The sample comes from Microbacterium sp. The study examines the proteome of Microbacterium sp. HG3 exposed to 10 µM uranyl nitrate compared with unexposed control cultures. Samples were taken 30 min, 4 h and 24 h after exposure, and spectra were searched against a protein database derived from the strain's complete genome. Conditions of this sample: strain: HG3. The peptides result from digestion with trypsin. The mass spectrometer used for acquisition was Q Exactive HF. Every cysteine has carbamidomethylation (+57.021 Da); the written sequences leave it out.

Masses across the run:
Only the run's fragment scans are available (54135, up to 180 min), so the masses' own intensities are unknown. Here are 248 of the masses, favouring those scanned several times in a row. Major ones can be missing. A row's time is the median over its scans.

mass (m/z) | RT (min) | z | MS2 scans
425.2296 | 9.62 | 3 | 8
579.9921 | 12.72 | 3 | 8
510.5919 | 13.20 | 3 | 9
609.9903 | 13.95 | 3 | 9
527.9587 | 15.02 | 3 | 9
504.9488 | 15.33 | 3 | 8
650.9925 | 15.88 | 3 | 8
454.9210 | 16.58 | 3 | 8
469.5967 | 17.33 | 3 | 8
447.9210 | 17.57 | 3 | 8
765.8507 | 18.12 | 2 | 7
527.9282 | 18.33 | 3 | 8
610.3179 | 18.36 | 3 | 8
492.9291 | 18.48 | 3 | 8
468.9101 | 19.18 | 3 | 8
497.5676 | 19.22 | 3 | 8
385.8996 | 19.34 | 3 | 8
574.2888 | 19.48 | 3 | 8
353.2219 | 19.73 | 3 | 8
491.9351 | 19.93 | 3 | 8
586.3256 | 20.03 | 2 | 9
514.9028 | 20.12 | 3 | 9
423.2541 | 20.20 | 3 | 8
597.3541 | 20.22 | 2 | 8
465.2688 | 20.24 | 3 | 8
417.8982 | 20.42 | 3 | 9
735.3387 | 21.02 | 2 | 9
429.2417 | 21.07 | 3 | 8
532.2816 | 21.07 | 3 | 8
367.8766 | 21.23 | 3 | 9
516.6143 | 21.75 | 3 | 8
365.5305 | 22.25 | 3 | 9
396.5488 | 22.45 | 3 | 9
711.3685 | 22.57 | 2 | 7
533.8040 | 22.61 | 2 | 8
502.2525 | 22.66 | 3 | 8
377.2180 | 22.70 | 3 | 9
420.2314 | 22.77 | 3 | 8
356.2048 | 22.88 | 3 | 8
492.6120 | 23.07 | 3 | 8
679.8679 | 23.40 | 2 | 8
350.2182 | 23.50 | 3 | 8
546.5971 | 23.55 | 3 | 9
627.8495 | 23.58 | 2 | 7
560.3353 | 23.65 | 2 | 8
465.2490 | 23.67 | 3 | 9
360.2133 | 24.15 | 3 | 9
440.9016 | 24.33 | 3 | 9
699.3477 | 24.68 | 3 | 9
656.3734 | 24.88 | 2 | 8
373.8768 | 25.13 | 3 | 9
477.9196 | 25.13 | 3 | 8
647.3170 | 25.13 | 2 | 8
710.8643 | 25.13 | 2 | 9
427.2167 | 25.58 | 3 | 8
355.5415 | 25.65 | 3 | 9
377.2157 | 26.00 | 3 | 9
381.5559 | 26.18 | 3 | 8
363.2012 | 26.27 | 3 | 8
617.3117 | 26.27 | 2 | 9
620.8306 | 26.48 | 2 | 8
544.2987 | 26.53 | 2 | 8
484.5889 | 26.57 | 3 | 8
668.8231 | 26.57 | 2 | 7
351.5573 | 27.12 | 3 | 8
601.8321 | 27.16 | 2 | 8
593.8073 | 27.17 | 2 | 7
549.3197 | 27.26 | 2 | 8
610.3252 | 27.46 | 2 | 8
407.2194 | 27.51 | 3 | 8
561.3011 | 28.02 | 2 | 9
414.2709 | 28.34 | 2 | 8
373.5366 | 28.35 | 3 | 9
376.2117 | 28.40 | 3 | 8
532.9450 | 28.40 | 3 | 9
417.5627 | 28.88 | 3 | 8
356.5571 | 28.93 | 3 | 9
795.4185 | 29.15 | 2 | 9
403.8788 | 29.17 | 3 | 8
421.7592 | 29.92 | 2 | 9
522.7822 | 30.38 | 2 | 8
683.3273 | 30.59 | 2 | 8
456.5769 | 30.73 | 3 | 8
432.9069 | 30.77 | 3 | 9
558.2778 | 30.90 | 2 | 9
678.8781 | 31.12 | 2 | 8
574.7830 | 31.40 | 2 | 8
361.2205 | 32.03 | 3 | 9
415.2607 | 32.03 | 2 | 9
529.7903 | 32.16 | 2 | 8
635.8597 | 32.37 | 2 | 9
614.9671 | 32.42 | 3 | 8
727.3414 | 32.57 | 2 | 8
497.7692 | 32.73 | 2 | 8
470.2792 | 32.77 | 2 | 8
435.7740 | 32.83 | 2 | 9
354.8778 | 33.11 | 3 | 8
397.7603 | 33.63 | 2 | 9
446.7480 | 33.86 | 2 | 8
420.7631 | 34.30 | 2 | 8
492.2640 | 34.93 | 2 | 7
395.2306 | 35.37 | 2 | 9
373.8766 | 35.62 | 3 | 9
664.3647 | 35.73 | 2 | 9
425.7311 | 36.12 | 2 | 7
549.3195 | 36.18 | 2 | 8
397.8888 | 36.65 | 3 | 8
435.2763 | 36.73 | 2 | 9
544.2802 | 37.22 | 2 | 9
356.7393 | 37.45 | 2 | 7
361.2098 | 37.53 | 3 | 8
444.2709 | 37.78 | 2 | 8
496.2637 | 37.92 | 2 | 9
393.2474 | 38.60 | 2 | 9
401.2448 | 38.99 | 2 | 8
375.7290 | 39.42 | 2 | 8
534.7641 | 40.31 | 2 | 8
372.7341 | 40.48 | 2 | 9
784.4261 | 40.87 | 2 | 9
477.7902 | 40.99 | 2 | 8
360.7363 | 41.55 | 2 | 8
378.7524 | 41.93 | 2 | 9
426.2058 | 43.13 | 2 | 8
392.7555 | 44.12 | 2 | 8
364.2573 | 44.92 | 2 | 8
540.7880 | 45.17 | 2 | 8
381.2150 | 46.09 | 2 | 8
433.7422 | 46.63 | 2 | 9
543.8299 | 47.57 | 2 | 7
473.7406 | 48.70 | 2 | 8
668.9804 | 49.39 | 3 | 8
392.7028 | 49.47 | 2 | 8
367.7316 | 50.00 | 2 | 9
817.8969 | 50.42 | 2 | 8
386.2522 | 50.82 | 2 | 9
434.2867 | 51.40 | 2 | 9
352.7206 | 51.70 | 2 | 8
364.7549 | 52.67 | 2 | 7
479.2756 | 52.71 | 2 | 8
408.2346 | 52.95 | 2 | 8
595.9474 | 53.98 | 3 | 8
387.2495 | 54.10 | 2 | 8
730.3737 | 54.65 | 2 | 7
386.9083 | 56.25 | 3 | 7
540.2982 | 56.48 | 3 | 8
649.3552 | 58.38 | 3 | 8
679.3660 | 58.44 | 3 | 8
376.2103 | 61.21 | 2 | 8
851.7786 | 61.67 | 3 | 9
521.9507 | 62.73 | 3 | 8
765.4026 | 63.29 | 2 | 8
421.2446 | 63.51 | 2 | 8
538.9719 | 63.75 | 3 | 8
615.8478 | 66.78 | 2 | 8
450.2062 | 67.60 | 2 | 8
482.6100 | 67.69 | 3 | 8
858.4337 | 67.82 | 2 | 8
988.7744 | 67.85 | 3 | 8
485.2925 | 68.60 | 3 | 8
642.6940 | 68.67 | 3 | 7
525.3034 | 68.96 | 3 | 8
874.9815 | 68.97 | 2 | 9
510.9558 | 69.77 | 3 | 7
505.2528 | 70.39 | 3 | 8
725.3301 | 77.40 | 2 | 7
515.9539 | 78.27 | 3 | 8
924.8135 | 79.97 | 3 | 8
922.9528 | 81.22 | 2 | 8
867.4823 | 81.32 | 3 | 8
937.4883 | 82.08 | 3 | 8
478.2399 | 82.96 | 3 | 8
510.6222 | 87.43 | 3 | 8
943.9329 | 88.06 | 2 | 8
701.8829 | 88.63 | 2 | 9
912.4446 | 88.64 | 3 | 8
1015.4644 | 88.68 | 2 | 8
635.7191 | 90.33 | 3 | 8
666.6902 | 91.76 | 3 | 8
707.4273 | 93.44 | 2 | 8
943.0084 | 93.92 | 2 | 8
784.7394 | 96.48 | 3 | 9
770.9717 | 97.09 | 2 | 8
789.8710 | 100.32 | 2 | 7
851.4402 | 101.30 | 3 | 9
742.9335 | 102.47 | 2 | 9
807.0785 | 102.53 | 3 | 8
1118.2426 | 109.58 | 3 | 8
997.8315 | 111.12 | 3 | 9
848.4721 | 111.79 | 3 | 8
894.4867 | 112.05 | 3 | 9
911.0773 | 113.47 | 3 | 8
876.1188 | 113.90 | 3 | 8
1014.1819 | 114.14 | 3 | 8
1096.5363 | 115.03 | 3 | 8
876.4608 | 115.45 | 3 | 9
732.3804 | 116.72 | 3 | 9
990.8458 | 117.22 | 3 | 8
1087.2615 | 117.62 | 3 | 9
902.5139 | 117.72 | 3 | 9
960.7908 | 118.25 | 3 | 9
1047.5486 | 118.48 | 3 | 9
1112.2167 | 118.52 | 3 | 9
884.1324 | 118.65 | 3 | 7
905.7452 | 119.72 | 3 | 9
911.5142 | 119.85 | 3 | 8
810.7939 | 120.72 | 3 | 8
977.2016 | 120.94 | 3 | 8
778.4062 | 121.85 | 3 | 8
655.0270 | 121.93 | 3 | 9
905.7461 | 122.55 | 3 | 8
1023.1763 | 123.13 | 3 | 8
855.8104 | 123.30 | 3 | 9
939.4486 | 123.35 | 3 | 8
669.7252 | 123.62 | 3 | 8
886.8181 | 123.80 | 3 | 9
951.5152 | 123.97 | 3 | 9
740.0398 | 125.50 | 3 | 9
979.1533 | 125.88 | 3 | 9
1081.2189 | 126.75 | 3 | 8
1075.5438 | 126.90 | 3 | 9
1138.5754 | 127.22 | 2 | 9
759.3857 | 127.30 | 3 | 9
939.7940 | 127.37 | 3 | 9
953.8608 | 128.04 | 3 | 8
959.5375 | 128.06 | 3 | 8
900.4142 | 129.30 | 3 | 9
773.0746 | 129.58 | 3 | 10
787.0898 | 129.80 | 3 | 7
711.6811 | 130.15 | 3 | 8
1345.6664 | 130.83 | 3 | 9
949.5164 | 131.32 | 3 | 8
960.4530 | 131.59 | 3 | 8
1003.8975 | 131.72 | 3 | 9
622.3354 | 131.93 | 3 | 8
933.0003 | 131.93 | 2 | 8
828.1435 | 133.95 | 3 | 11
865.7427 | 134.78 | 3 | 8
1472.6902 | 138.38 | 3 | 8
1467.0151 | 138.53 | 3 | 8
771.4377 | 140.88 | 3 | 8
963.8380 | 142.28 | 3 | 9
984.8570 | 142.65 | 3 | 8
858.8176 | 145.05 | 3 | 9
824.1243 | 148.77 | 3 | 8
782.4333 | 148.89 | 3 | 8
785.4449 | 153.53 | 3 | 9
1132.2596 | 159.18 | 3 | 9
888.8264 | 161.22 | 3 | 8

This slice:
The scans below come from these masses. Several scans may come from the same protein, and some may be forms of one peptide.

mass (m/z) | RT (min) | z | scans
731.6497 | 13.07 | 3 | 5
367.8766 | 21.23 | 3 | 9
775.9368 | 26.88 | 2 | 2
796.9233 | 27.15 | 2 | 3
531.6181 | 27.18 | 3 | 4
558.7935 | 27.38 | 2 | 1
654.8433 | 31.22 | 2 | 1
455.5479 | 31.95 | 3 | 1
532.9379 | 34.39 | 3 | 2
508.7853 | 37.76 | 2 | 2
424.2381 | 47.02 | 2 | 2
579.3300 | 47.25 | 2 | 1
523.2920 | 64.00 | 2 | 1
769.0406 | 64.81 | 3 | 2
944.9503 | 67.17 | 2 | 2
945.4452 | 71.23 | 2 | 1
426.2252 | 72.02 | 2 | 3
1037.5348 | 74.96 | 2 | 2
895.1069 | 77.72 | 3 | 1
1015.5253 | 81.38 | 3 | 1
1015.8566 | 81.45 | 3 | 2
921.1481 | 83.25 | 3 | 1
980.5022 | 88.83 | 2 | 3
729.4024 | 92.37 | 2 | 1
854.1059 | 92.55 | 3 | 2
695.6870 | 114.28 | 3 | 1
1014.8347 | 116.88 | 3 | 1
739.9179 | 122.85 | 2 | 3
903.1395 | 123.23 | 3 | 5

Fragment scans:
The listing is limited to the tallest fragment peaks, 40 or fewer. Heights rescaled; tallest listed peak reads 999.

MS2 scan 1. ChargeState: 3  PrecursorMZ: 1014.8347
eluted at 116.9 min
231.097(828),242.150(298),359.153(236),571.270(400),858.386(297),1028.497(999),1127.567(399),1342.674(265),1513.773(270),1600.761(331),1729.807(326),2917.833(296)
Call: TEAGETVGAILAEAGASTADVVGLATDHCVR isolated at M+1
Conf.: tentative
Matched peaks:
b2	231.097
GAI internal	242.150
b4	359.153
y4	571.270
y7	858.386
y9	1028.497
y10	1127.567
y15	1600.761

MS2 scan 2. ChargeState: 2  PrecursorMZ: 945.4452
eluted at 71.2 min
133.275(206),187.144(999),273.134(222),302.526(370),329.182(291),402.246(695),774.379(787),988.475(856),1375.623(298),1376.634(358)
Call: TINWCQVDVGEAN[Deamidated]GGIR
Conf.: good
Matched peaks:
a2	187.144
b3	329.182
y4	402.246
y8	774.379
y10	988.475
y13	1375.623
y13+i	1376.634

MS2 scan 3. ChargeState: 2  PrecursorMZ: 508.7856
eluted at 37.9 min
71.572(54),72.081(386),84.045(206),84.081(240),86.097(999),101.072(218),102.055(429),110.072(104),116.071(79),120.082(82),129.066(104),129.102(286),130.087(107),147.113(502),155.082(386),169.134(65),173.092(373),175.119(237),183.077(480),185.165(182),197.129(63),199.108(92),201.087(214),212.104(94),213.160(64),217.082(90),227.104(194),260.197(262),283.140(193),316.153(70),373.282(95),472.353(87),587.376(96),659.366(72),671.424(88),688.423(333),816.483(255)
Call: EAGATDVLLK
Conf.: firm
Matched peaks:
V immonium	72.081
E-18 immonium	84.045
K-17 immonium	84.081
L/I immonium	86.097
AG-28 internal	101.072
a1	102.055
AG internal	129.066
y1-18	129.102
y1-17	130.087
y1	147.113
a2	173.092
b2-18	183.077
VL-28 internal	185.165
b2	201.087
VL internal	213.160
TD internal	217.082
y2	260.197
TDV internal	316.153
y3	373.282
y4	472.353
y5	587.376
y6	688.423
y8	816.483

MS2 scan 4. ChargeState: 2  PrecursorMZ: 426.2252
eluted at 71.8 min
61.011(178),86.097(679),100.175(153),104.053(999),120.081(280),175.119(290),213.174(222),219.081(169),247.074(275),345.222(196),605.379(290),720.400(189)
Call: MDFLGLR
Conf.: firm
Matched peaks:
L/I immonium	86.097
M immonium	104.053
F immonium	120.081
y1	175.119
a2	219.081
b2	247.074
y3	345.222
y5	605.379
y6	720.400

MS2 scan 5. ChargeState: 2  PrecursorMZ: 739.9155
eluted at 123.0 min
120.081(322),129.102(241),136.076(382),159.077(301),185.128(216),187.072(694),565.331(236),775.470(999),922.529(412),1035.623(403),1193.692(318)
Call: DAVSALFPLAYALK
Conf.: good
Matched peaks:
F immonium	120.081
y1-18	129.102
Y immonium	136.076
a2	159.077
AL internal	185.128
b2	187.072
y5	565.331
y7	775.470
y8	922.529
y9	1035.623
y11	1193.692

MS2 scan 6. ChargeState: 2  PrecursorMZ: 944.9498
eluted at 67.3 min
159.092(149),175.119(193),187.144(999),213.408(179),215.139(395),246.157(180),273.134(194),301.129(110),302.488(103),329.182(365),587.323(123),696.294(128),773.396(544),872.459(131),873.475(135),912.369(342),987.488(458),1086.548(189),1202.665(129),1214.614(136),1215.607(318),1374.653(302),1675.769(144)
Relative to scan 2, this peptide measures about 0.99 Da lighter. The peaks in common include scan 2's b3. Shifted by that mass: that scan's y8 to 773.396, y10 to 987.488, y13 to 1374.653.
Call: TINWCQVDVGEANGGIR
Conf.: firm
Matched peaks:
W immonium	159.092
y1	175.119
a2	187.144
b2	215.139
NW-28 internal	273.134
NW internal	301.129
b3	329.182
y6	587.323
y8	773.396
y9	872.459
y10	987.488
y11	1086.548
y12	1214.614
y13	1374.653

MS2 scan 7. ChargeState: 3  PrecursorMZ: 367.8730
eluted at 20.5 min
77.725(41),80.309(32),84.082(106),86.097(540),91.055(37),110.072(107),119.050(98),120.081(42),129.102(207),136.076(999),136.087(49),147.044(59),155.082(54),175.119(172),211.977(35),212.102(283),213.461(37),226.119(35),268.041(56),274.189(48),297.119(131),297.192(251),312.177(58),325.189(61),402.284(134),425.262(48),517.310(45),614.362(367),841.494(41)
Call: YPGGIPDKVR
Conf.: firm
Matched peaks:
K-17 immonium	84.082
L/I immonium	86.097
Y immonium	136.076
PG internal	155.082
y1	175.119
PGG internal	212.102
y2	274.189
PGGI internal	325.189
y3	402.284
y4	517.310
y5	614.362
y8	841.494

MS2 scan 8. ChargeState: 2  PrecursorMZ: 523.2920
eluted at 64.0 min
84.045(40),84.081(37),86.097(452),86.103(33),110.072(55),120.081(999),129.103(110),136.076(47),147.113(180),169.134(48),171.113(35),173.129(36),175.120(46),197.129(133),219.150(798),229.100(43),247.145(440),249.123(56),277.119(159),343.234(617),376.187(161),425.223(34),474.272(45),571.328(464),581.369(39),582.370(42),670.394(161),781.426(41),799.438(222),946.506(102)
Call: VFEVPMPVK
Conf.: firm
Matched peaks:
E-18 immonium	84.045
K-17 immonium	84.081
F immonium	120.081
y1-18	129.103
y1	147.113
VP-28 internal	169.134
VP internal	197.129
a2	219.150
PM internal	229.100
b2	247.145
FE-28 internal	249.123
FE internal	277.119
y3	343.234
b3	376.187
VPMP internal	425.223
y4	474.272
y5	571.328
y6	670.394
y7-18	781.426
y7	799.438
y8	946.506

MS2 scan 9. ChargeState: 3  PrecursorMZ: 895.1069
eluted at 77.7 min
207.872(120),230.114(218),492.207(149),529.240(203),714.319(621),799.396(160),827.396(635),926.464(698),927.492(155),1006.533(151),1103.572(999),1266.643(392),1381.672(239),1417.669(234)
Call: REQDGQIVTQFDYPSCESLGLIK
Conf.: good
Matched peaks:
TQ internal	230.114
TQFD internal	492.207
b4	529.240
b6	714.319
b7	827.396
b8	926.464
y9	1006.533
y10	1103.572
y11	1266.643
y12	1381.672
b12	1417.669

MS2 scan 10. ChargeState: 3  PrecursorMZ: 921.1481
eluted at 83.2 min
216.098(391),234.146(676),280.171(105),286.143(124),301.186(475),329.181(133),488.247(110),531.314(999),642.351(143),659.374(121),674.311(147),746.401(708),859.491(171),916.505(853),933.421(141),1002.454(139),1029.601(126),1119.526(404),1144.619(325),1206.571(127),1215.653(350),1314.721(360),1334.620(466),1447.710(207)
Call: RTTEGETGTSVSQIVADLGISQPTVSK
Conf.: firm
Matched peaks:
SQ internal	216.098
y2	234.146
VAD internal	286.143
SQI internal	329.181
b4	488.247
y5	531.314
y6-17	642.351
y6	659.374
b6	674.311
y7	746.401
y8	859.491
y9	916.505
b9	933.421
b10-18	1002.454
y10	1029.601
b11	1119.526
y11	1144.619
b12	1206.571
y12	1215.653
y13	1314.721
b13	1334.620
b14	1447.710

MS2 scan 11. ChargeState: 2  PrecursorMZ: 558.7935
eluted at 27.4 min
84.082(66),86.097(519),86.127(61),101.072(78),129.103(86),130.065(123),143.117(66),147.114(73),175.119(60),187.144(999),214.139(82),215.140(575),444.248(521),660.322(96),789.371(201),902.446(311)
Call: TLIETDPEAK
Conf.: firm
Matched peaks:
K-17 immonium	84.082
L/I immonium	86.097
y1-18	129.103
y1	147.114
a2	187.144
b2	215.140
y4	444.248
y6	660.322
y7	789.371
y8	902.446

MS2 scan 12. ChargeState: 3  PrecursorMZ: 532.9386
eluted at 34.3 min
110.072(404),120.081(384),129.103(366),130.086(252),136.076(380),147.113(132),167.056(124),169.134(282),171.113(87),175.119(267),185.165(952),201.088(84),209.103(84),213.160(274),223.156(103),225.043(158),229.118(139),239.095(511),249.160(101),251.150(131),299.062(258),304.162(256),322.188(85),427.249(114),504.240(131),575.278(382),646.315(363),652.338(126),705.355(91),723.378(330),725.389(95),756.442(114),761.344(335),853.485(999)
Call: AHLTATGALDAAAEER
Conf.: firm
Matched peaks:
H immonium	110.072
y1	175.119
b2	209.103
y2	304.162
b3	322.188
y4	504.240
y5	575.278
y6	646.315
b7	652.338
b8	723.378
y7	761.344

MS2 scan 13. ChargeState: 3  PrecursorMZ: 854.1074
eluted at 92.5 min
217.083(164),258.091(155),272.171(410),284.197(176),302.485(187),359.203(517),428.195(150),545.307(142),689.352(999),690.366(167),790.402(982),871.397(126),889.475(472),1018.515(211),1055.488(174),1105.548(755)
Call: GIIPCGITDAGVTTVSEVTGSSVSPR
Conf.: good
Matched peaks:
TD internal	217.083
PC internal	258.091
y2	272.171
b3	284.197
y3	359.203
IPCG internal	428.195
y5	545.307
y7	689.352
y8	790.402
y9	889.475
y10	1018.515
y11	1105.548

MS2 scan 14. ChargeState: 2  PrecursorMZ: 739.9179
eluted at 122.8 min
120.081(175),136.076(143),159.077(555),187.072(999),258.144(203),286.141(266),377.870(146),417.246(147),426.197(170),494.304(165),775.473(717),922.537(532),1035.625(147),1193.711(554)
The same precursor as scan 5 and at about the same time. The peaks in common include that scan's b2, y7, y8 and y9.
Call: DAVSALFPLAYALK
Conf.: good
Matched peaks:
F immonium	120.081
Y immonium	136.076
a2	159.077
b2	187.072
a3	258.144
b3	286.141
b5-18	426.197
y4	494.304
y7	775.473
y8	922.537
y9	1035.625

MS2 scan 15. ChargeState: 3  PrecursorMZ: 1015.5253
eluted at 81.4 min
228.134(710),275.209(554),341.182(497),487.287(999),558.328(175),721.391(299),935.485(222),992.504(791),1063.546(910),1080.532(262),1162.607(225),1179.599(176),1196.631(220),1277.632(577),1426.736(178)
Call: QVIGDADRLEVTELDLDVAGDVYAPDKK
Conf.: good
Matched peaks:
b2	228.134
y2	275.209
PDK internal	341.182
y4	487.287
y5	558.328
y6	721.391
y8	935.485
y9	992.504
y10	1063.546
b10-17	1080.532
y11	1162.607
b11-17	1179.599
b11	1196.631
y12	1277.632
b13	1426.736

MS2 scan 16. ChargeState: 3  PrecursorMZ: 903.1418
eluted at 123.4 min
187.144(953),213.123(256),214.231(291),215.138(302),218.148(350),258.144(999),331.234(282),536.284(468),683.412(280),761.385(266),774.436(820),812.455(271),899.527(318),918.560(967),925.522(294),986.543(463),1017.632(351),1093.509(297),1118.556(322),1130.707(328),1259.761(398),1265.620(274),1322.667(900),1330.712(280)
Call: TGVVAAALELFNAQGFDQTSVEQIAK
Conf.: good
Matched peaks:
y2	218.148
b3	258.144
y3	331.234
b8	683.412
y14^2	761.385
y7	774.436
b9	812.455
b10	925.522
y10	1118.556
y11	1265.620
y12	1322.667

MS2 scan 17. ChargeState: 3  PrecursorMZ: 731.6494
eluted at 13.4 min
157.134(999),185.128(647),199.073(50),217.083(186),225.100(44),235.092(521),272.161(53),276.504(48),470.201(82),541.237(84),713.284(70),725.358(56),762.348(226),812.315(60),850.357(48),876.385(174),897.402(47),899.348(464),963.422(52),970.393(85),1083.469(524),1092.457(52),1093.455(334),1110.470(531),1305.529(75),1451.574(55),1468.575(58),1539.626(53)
Call: LASSASHAGDADPYRTEDNSE
Conf.: good
Matched peaks:
a2	157.134
b2	185.128
y2-18	217.083
SH internal	225.100
y2	235.092
b3	272.161
b8	725.358
y7	850.357
b10	897.402
b12	1083.469
y9-18	1092.457
y9-17	1093.455
y9	1110.470
y13-17	1451.574
y13	1468.575
y14	1539.626

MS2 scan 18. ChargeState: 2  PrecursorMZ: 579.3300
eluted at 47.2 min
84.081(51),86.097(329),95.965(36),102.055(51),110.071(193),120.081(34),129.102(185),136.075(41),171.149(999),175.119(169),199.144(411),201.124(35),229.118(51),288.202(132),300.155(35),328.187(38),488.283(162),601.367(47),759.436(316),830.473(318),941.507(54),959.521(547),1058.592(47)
Call: VVEAGTLAELR
Conf.: firm
Matched peaks:
L/I immonium	86.097
E immonium	102.055
a2	171.149
y1	175.119
b2	199.144
VE-28 internal	201.124
VE internal	229.118
y2	288.202
VEA internal	300.155
b3	328.187
y4	488.283
y5	601.367
y7	759.436
y8	830.473
y9-18	941.507
y9	959.521
y10	1058.592

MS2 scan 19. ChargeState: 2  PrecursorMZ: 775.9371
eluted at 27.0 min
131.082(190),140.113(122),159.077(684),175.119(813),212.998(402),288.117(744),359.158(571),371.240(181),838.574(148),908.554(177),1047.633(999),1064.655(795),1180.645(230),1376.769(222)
Call: SAEAQPEVIVRPVR
Conf.: firm
Matched peaks:
a2	131.082
b2	159.077
y1	175.119
b3	288.117
b4	359.158
y3	371.240
y7	838.574
y9-17	1047.633
y9	1064.655
b11	1180.645
b13	1376.769

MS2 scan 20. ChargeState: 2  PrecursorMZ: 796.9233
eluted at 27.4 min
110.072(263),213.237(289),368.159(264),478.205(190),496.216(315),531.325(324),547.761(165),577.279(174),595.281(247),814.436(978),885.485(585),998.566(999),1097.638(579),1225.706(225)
Call: ETHQVLAPADGVVTR
Conf.: good
Matched peaks:
H immonium	110.072
b3	368.159
b4-18	478.205
b4	496.216
y5	531.325
b5-18	577.279
b5	595.281
y8	814.436
y9	885.485
y10	998.566
y11	1097.638
y12	1225.706

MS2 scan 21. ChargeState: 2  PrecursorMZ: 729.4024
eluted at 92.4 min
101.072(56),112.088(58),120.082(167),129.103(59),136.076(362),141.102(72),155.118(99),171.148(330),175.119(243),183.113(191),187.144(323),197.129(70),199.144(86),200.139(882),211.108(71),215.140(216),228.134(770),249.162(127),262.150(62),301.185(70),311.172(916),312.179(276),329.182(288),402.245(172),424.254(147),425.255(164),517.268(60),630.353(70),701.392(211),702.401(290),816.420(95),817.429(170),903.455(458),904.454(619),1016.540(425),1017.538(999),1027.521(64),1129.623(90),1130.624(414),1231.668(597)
Call: NLTIISDALDNIR
Conf.: firm
Matched peaks:
R-17 immonium	112.088
y1	175.119
LT-28 internal	187.144
LT-18 internal	197.129
a2	200.139
b2-17	211.108
LT internal	215.140
b2	228.134
a3	301.185
b3-18	311.172
b3	329.182
y3	402.245
b4-18	424.254
y4	517.268
y5	630.353
y6	701.392
y7	816.420
y8	903.455
y9	1016.540
y10	1129.623

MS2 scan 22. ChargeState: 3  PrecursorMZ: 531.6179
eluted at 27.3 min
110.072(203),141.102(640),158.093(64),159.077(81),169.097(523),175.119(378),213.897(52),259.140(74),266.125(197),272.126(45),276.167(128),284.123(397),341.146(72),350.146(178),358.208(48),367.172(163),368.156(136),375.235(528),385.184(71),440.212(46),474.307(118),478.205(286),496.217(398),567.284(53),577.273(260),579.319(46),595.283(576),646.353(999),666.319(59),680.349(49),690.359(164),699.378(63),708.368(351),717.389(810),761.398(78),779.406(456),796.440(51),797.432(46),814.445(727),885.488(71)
The same neutral mass as scan 20, at another charge and at about the same time. The peaks in common include scan 20's b3, b4, b5, y8 and y9.
Call: ETHQVLAPADGVVTR
Conf.: firm
Matched peaks:
H immonium	110.072
AP-28 internal	141.102
y1-17	158.093
AP internal	169.097
y1	175.119
y2-17	259.140
HQ internal	266.125
DGV internal	272.126
y2	276.167
PAD internal	284.123
PADG internal	341.146
b3-18	350.146
y3-17	358.208
THQ internal	367.172
b3	368.156
y3	375.235
PADGV internal	440.212
y4	474.307
b4-18	478.205
b4	496.217
b5-18	577.273
b5	595.283
y6	646.353
b6-18	690.359
y7-18	699.378
b6	708.368
y7	717.389
b7-18	761.398
b7	779.406
y8-18	796.440
y8	814.445
y9	885.488

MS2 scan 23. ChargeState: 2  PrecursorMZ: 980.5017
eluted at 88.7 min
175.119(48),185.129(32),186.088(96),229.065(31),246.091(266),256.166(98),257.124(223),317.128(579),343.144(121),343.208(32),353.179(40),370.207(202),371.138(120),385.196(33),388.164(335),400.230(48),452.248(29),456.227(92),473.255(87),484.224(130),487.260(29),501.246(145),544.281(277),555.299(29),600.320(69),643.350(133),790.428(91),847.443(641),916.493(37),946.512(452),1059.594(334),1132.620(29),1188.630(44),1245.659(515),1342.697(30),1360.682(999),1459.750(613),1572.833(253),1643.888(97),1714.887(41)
Call: MNAALVDGEIVGFVGSGPAR
Conf.: firm
Matched peaks:
y1	175.119
AL internal	185.129
NA internal	186.088
b2-17	229.065
b2	246.091
AAL internal	256.166
NAA internal	257.124
b3	317.128
y3	343.208
NAAL internal	370.207
b4-17	371.138
b4	388.164
y4	400.230
a5	473.255
b5-17	484.224
y5	487.260
b5	501.246
y6	544.281
b6	600.320
y7	643.350
y8	790.428
y9	847.443
y10	946.512
y11	1059.594
y12	1188.630
y13	1245.659
y14	1360.682
y15	1459.750
y16	1572.833
y17	1643.888
y18	1714.887

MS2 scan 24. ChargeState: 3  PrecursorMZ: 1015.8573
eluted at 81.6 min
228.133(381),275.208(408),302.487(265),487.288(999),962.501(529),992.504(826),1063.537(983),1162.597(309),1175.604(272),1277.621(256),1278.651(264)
Call: QVIGDADRLEVTELDLDVAGDVYAPDKK isolated at M+1
Conf.: good
Matched peaks:
b2	228.133
y2	275.208
y4	487.288
y9	992.504
y10	1063.537
y11	1162.597
y12	1277.621

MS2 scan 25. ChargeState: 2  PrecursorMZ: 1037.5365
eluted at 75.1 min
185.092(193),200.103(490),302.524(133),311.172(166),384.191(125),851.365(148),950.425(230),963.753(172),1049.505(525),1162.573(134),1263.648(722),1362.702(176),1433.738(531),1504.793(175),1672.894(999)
Call: AQTTPAAAVTLVVCGDASSVR
Conf.: firm
Matched peaks:
b2	200.103
PAAA internal	311.172
b4-18	384.191
y8	851.365
y9	950.425
y10	1049.505
y11	1162.573
y12	1263.648
y13	1362.702
y14	1433.738
y15	1504.793
y17	1672.894

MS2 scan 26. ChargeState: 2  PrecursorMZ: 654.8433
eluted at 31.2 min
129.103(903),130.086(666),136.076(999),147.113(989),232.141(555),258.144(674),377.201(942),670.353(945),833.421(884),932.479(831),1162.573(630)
Call: RGEVIDYVTEK
Conf.: good
Matched peaks:
y1-18	129.103
y1-17	130.086
Y immonium	136.076
y1	147.113
y2-18	258.144
y3	377.201
b6	670.353
b7	833.421
b8	932.479
b10	1162.573

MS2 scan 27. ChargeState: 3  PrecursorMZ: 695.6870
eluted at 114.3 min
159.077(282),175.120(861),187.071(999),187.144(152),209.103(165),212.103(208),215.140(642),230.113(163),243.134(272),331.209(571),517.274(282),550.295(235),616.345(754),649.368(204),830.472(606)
Call: DASPEDALTQVQTLVADGVR
Conf.: good
Matched peaks:
a2	159.077
y1	175.120
b2	187.071
LT-28 internal	187.144
TQ-18 internal	212.103
LT internal	215.140
TQ internal	230.113
y3	331.209
y5	517.274
y6	616.345
y8	830.472

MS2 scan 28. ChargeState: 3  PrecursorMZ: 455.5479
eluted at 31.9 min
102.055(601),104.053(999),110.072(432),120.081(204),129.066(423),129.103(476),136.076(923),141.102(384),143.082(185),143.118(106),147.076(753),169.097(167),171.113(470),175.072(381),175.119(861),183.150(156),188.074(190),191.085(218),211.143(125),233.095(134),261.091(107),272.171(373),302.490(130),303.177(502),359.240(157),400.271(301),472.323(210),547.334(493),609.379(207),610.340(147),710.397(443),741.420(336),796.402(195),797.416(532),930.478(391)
Call: SSMEGYYFKPR
Conf.: firm
Matched peaks:
E immonium	102.055
M immonium	104.053
F immonium	120.081
Y immonium	136.076
a2	147.076
b2	175.072
y1	175.119
ME-28 internal	233.095
ME internal	261.091
y2	272.171
y3	400.271
y4	547.334
y5	710.397
y7	930.478

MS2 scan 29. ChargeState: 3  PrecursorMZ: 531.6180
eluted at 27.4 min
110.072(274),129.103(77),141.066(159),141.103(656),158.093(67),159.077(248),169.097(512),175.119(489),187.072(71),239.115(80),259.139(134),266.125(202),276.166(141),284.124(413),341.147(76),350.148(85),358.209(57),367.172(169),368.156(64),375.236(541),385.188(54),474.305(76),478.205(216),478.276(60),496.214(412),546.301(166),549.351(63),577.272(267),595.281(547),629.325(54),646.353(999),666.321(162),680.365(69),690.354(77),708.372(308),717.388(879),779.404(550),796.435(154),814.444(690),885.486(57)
Same neutral mass as scan 20, at another charge and at about the same time. Shared peaks include that scan's b3, b4, b5, y8 and y9.
Call: ETHQVLAPADGVVTR
Conf.: firm
Matched peaks:
H immonium	110.072
AP-28 internal	141.103
y1-17	158.093
AD-28 internal	159.077
AP internal	169.097
y1	175.119
AD internal	187.072
TH internal	239.115
y2-17	259.139
HQ internal	266.125
y2	276.166
PAD internal	284.124
PADG internal	341.147
b3-18	350.148
y3-17	358.209
THQ internal	367.172
b3	368.156
y3	375.236
y4	474.305
b4-18	478.205
HQVL internal	478.276
b4	496.214
b5-18	577.272
b5	595.281
y6-17	629.325
y6	646.353
b6-18	690.354
b6	708.372
y7	717.388
b7	779.404
y8-18	796.435
y8	814.444
y9	885.486

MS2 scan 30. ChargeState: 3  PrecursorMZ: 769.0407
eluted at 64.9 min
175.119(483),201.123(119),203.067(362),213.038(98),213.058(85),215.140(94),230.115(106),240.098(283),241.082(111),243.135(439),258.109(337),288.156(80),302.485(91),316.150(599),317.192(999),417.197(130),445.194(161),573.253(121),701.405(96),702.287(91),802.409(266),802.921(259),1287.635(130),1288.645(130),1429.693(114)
Call: SDLEQEPSSAAGLFGDRIDAAR
Conf.: good
Matched peaks:
y1	175.119
b2	203.067
LE-28 internal	215.140
SAA internal	230.115
EQ-18 internal	240.098
LE internal	243.135
EQ internal	258.109
a3	288.156
b3	316.150
y3	317.192
a4	417.197
b4	445.194
b5	573.253
y6	701.405
b6	702.287
y16^2	802.409

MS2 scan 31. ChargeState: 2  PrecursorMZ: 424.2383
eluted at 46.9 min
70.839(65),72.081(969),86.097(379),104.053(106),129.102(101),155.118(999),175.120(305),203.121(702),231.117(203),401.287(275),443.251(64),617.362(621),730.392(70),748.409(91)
Call: VMTDLLR
Conf.: firm
Matched peaks:
V immonium	72.081
L/I immonium	86.097
M immonium	104.053
y1	175.120
a2	203.121
b2	231.117
y3	401.287
TDLL internal	443.251
y5	617.362
y6-18	730.392
y6	748.409

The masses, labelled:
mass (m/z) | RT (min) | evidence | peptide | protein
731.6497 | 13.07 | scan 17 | LASSASHAGDADPYRTEDNSE | -
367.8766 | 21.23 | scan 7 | YPGGIPDKVR | dnaE
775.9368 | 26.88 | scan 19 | SAEAQPEVIVRPVR | GNAT family N-acetyltransferase (A0AAD3ZYN5)
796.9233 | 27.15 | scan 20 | ETHQVLAPADGVVTR | -
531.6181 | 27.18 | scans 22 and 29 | ETHQVLAPADGVVTR | -
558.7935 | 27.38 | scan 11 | TLIETDPEAK | dnaE
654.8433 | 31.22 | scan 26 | RGEVIDYVTEK | dnaE
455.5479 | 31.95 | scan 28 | SSMEGYYFKPR | dnaE
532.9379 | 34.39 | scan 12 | AHLTATGALDAAAEER | -
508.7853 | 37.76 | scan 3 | EAGATDVLLK | -
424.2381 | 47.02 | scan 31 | VMTDLLR | dnaE
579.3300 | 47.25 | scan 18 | VVEAGTLAELR | -
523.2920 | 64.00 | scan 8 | VFEVPMPVK | dnaE
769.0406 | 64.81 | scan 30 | SDLEQEPSSAAGLFGDRIDAAR | -
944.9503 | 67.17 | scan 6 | TINWCQVDVGEANGGIR | -
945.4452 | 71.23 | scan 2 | TINWCQVDVGEAN[Deamidated]GGIR | -
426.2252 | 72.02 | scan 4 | MDFLGLR | dnaE
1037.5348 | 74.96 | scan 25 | AQTTPAAAVTLVVCGDASSVR | Glycosyltransferase family 2 protein (A0AAD3X5U6)
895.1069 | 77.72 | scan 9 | REQDGQIVTQFDYPSCESLGLIK | dnaE
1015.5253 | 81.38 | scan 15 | QVIGDADRLEVTELDLDVAGDVYAPDKK | -
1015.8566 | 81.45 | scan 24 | QVIGDADRLEVTELDLDVAGDVYAPDKK isolated at M+1 | -
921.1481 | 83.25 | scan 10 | RTTEGETGTSVSQIVADLGISQPTVSK | -
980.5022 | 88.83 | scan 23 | MNAALVDGEIVGFVGSGPAR | GNAT family N-acetyltransferase (A0AAD3ZYN5)
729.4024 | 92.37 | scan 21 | NLTIISDALDNIR | dnaE
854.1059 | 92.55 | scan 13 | GIIPCGITDAGVTTVSEVTGSSVSPR | -
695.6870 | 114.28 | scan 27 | DASPEDALTQVQTLVADGVR | -
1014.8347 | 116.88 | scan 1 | TEAGETVGAILAEAGASTADVVGLATDHCVR isolated at M+1 (uncertain) | -
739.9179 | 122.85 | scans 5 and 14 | DAVSALFPLAYALK | -
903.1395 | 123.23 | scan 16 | TGVVAAALELFNAQGFDQTSVEQIAK | -

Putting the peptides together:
- Scans 4, 7, 8, 9, 11, 21, 26, 28 and 31: 9 peptides of DNA polymerase III subunit alpha (dnaE, A0AAJ5VDJ0, Microbacterium maritypicum). These scans cover residues 125-135, 202-208, 326-335, 424-434, 506-515, 554-596 and 1145-1153 of its 1172 residues.
- Scans 19 and 23: 2 peptides of GNAT family N-acetyltransferase (F6W70_01710, A0AAD3ZYN5, Microbacterium maritypicum). These scans cover residues 31-44 and 96-115 of its 198 residues.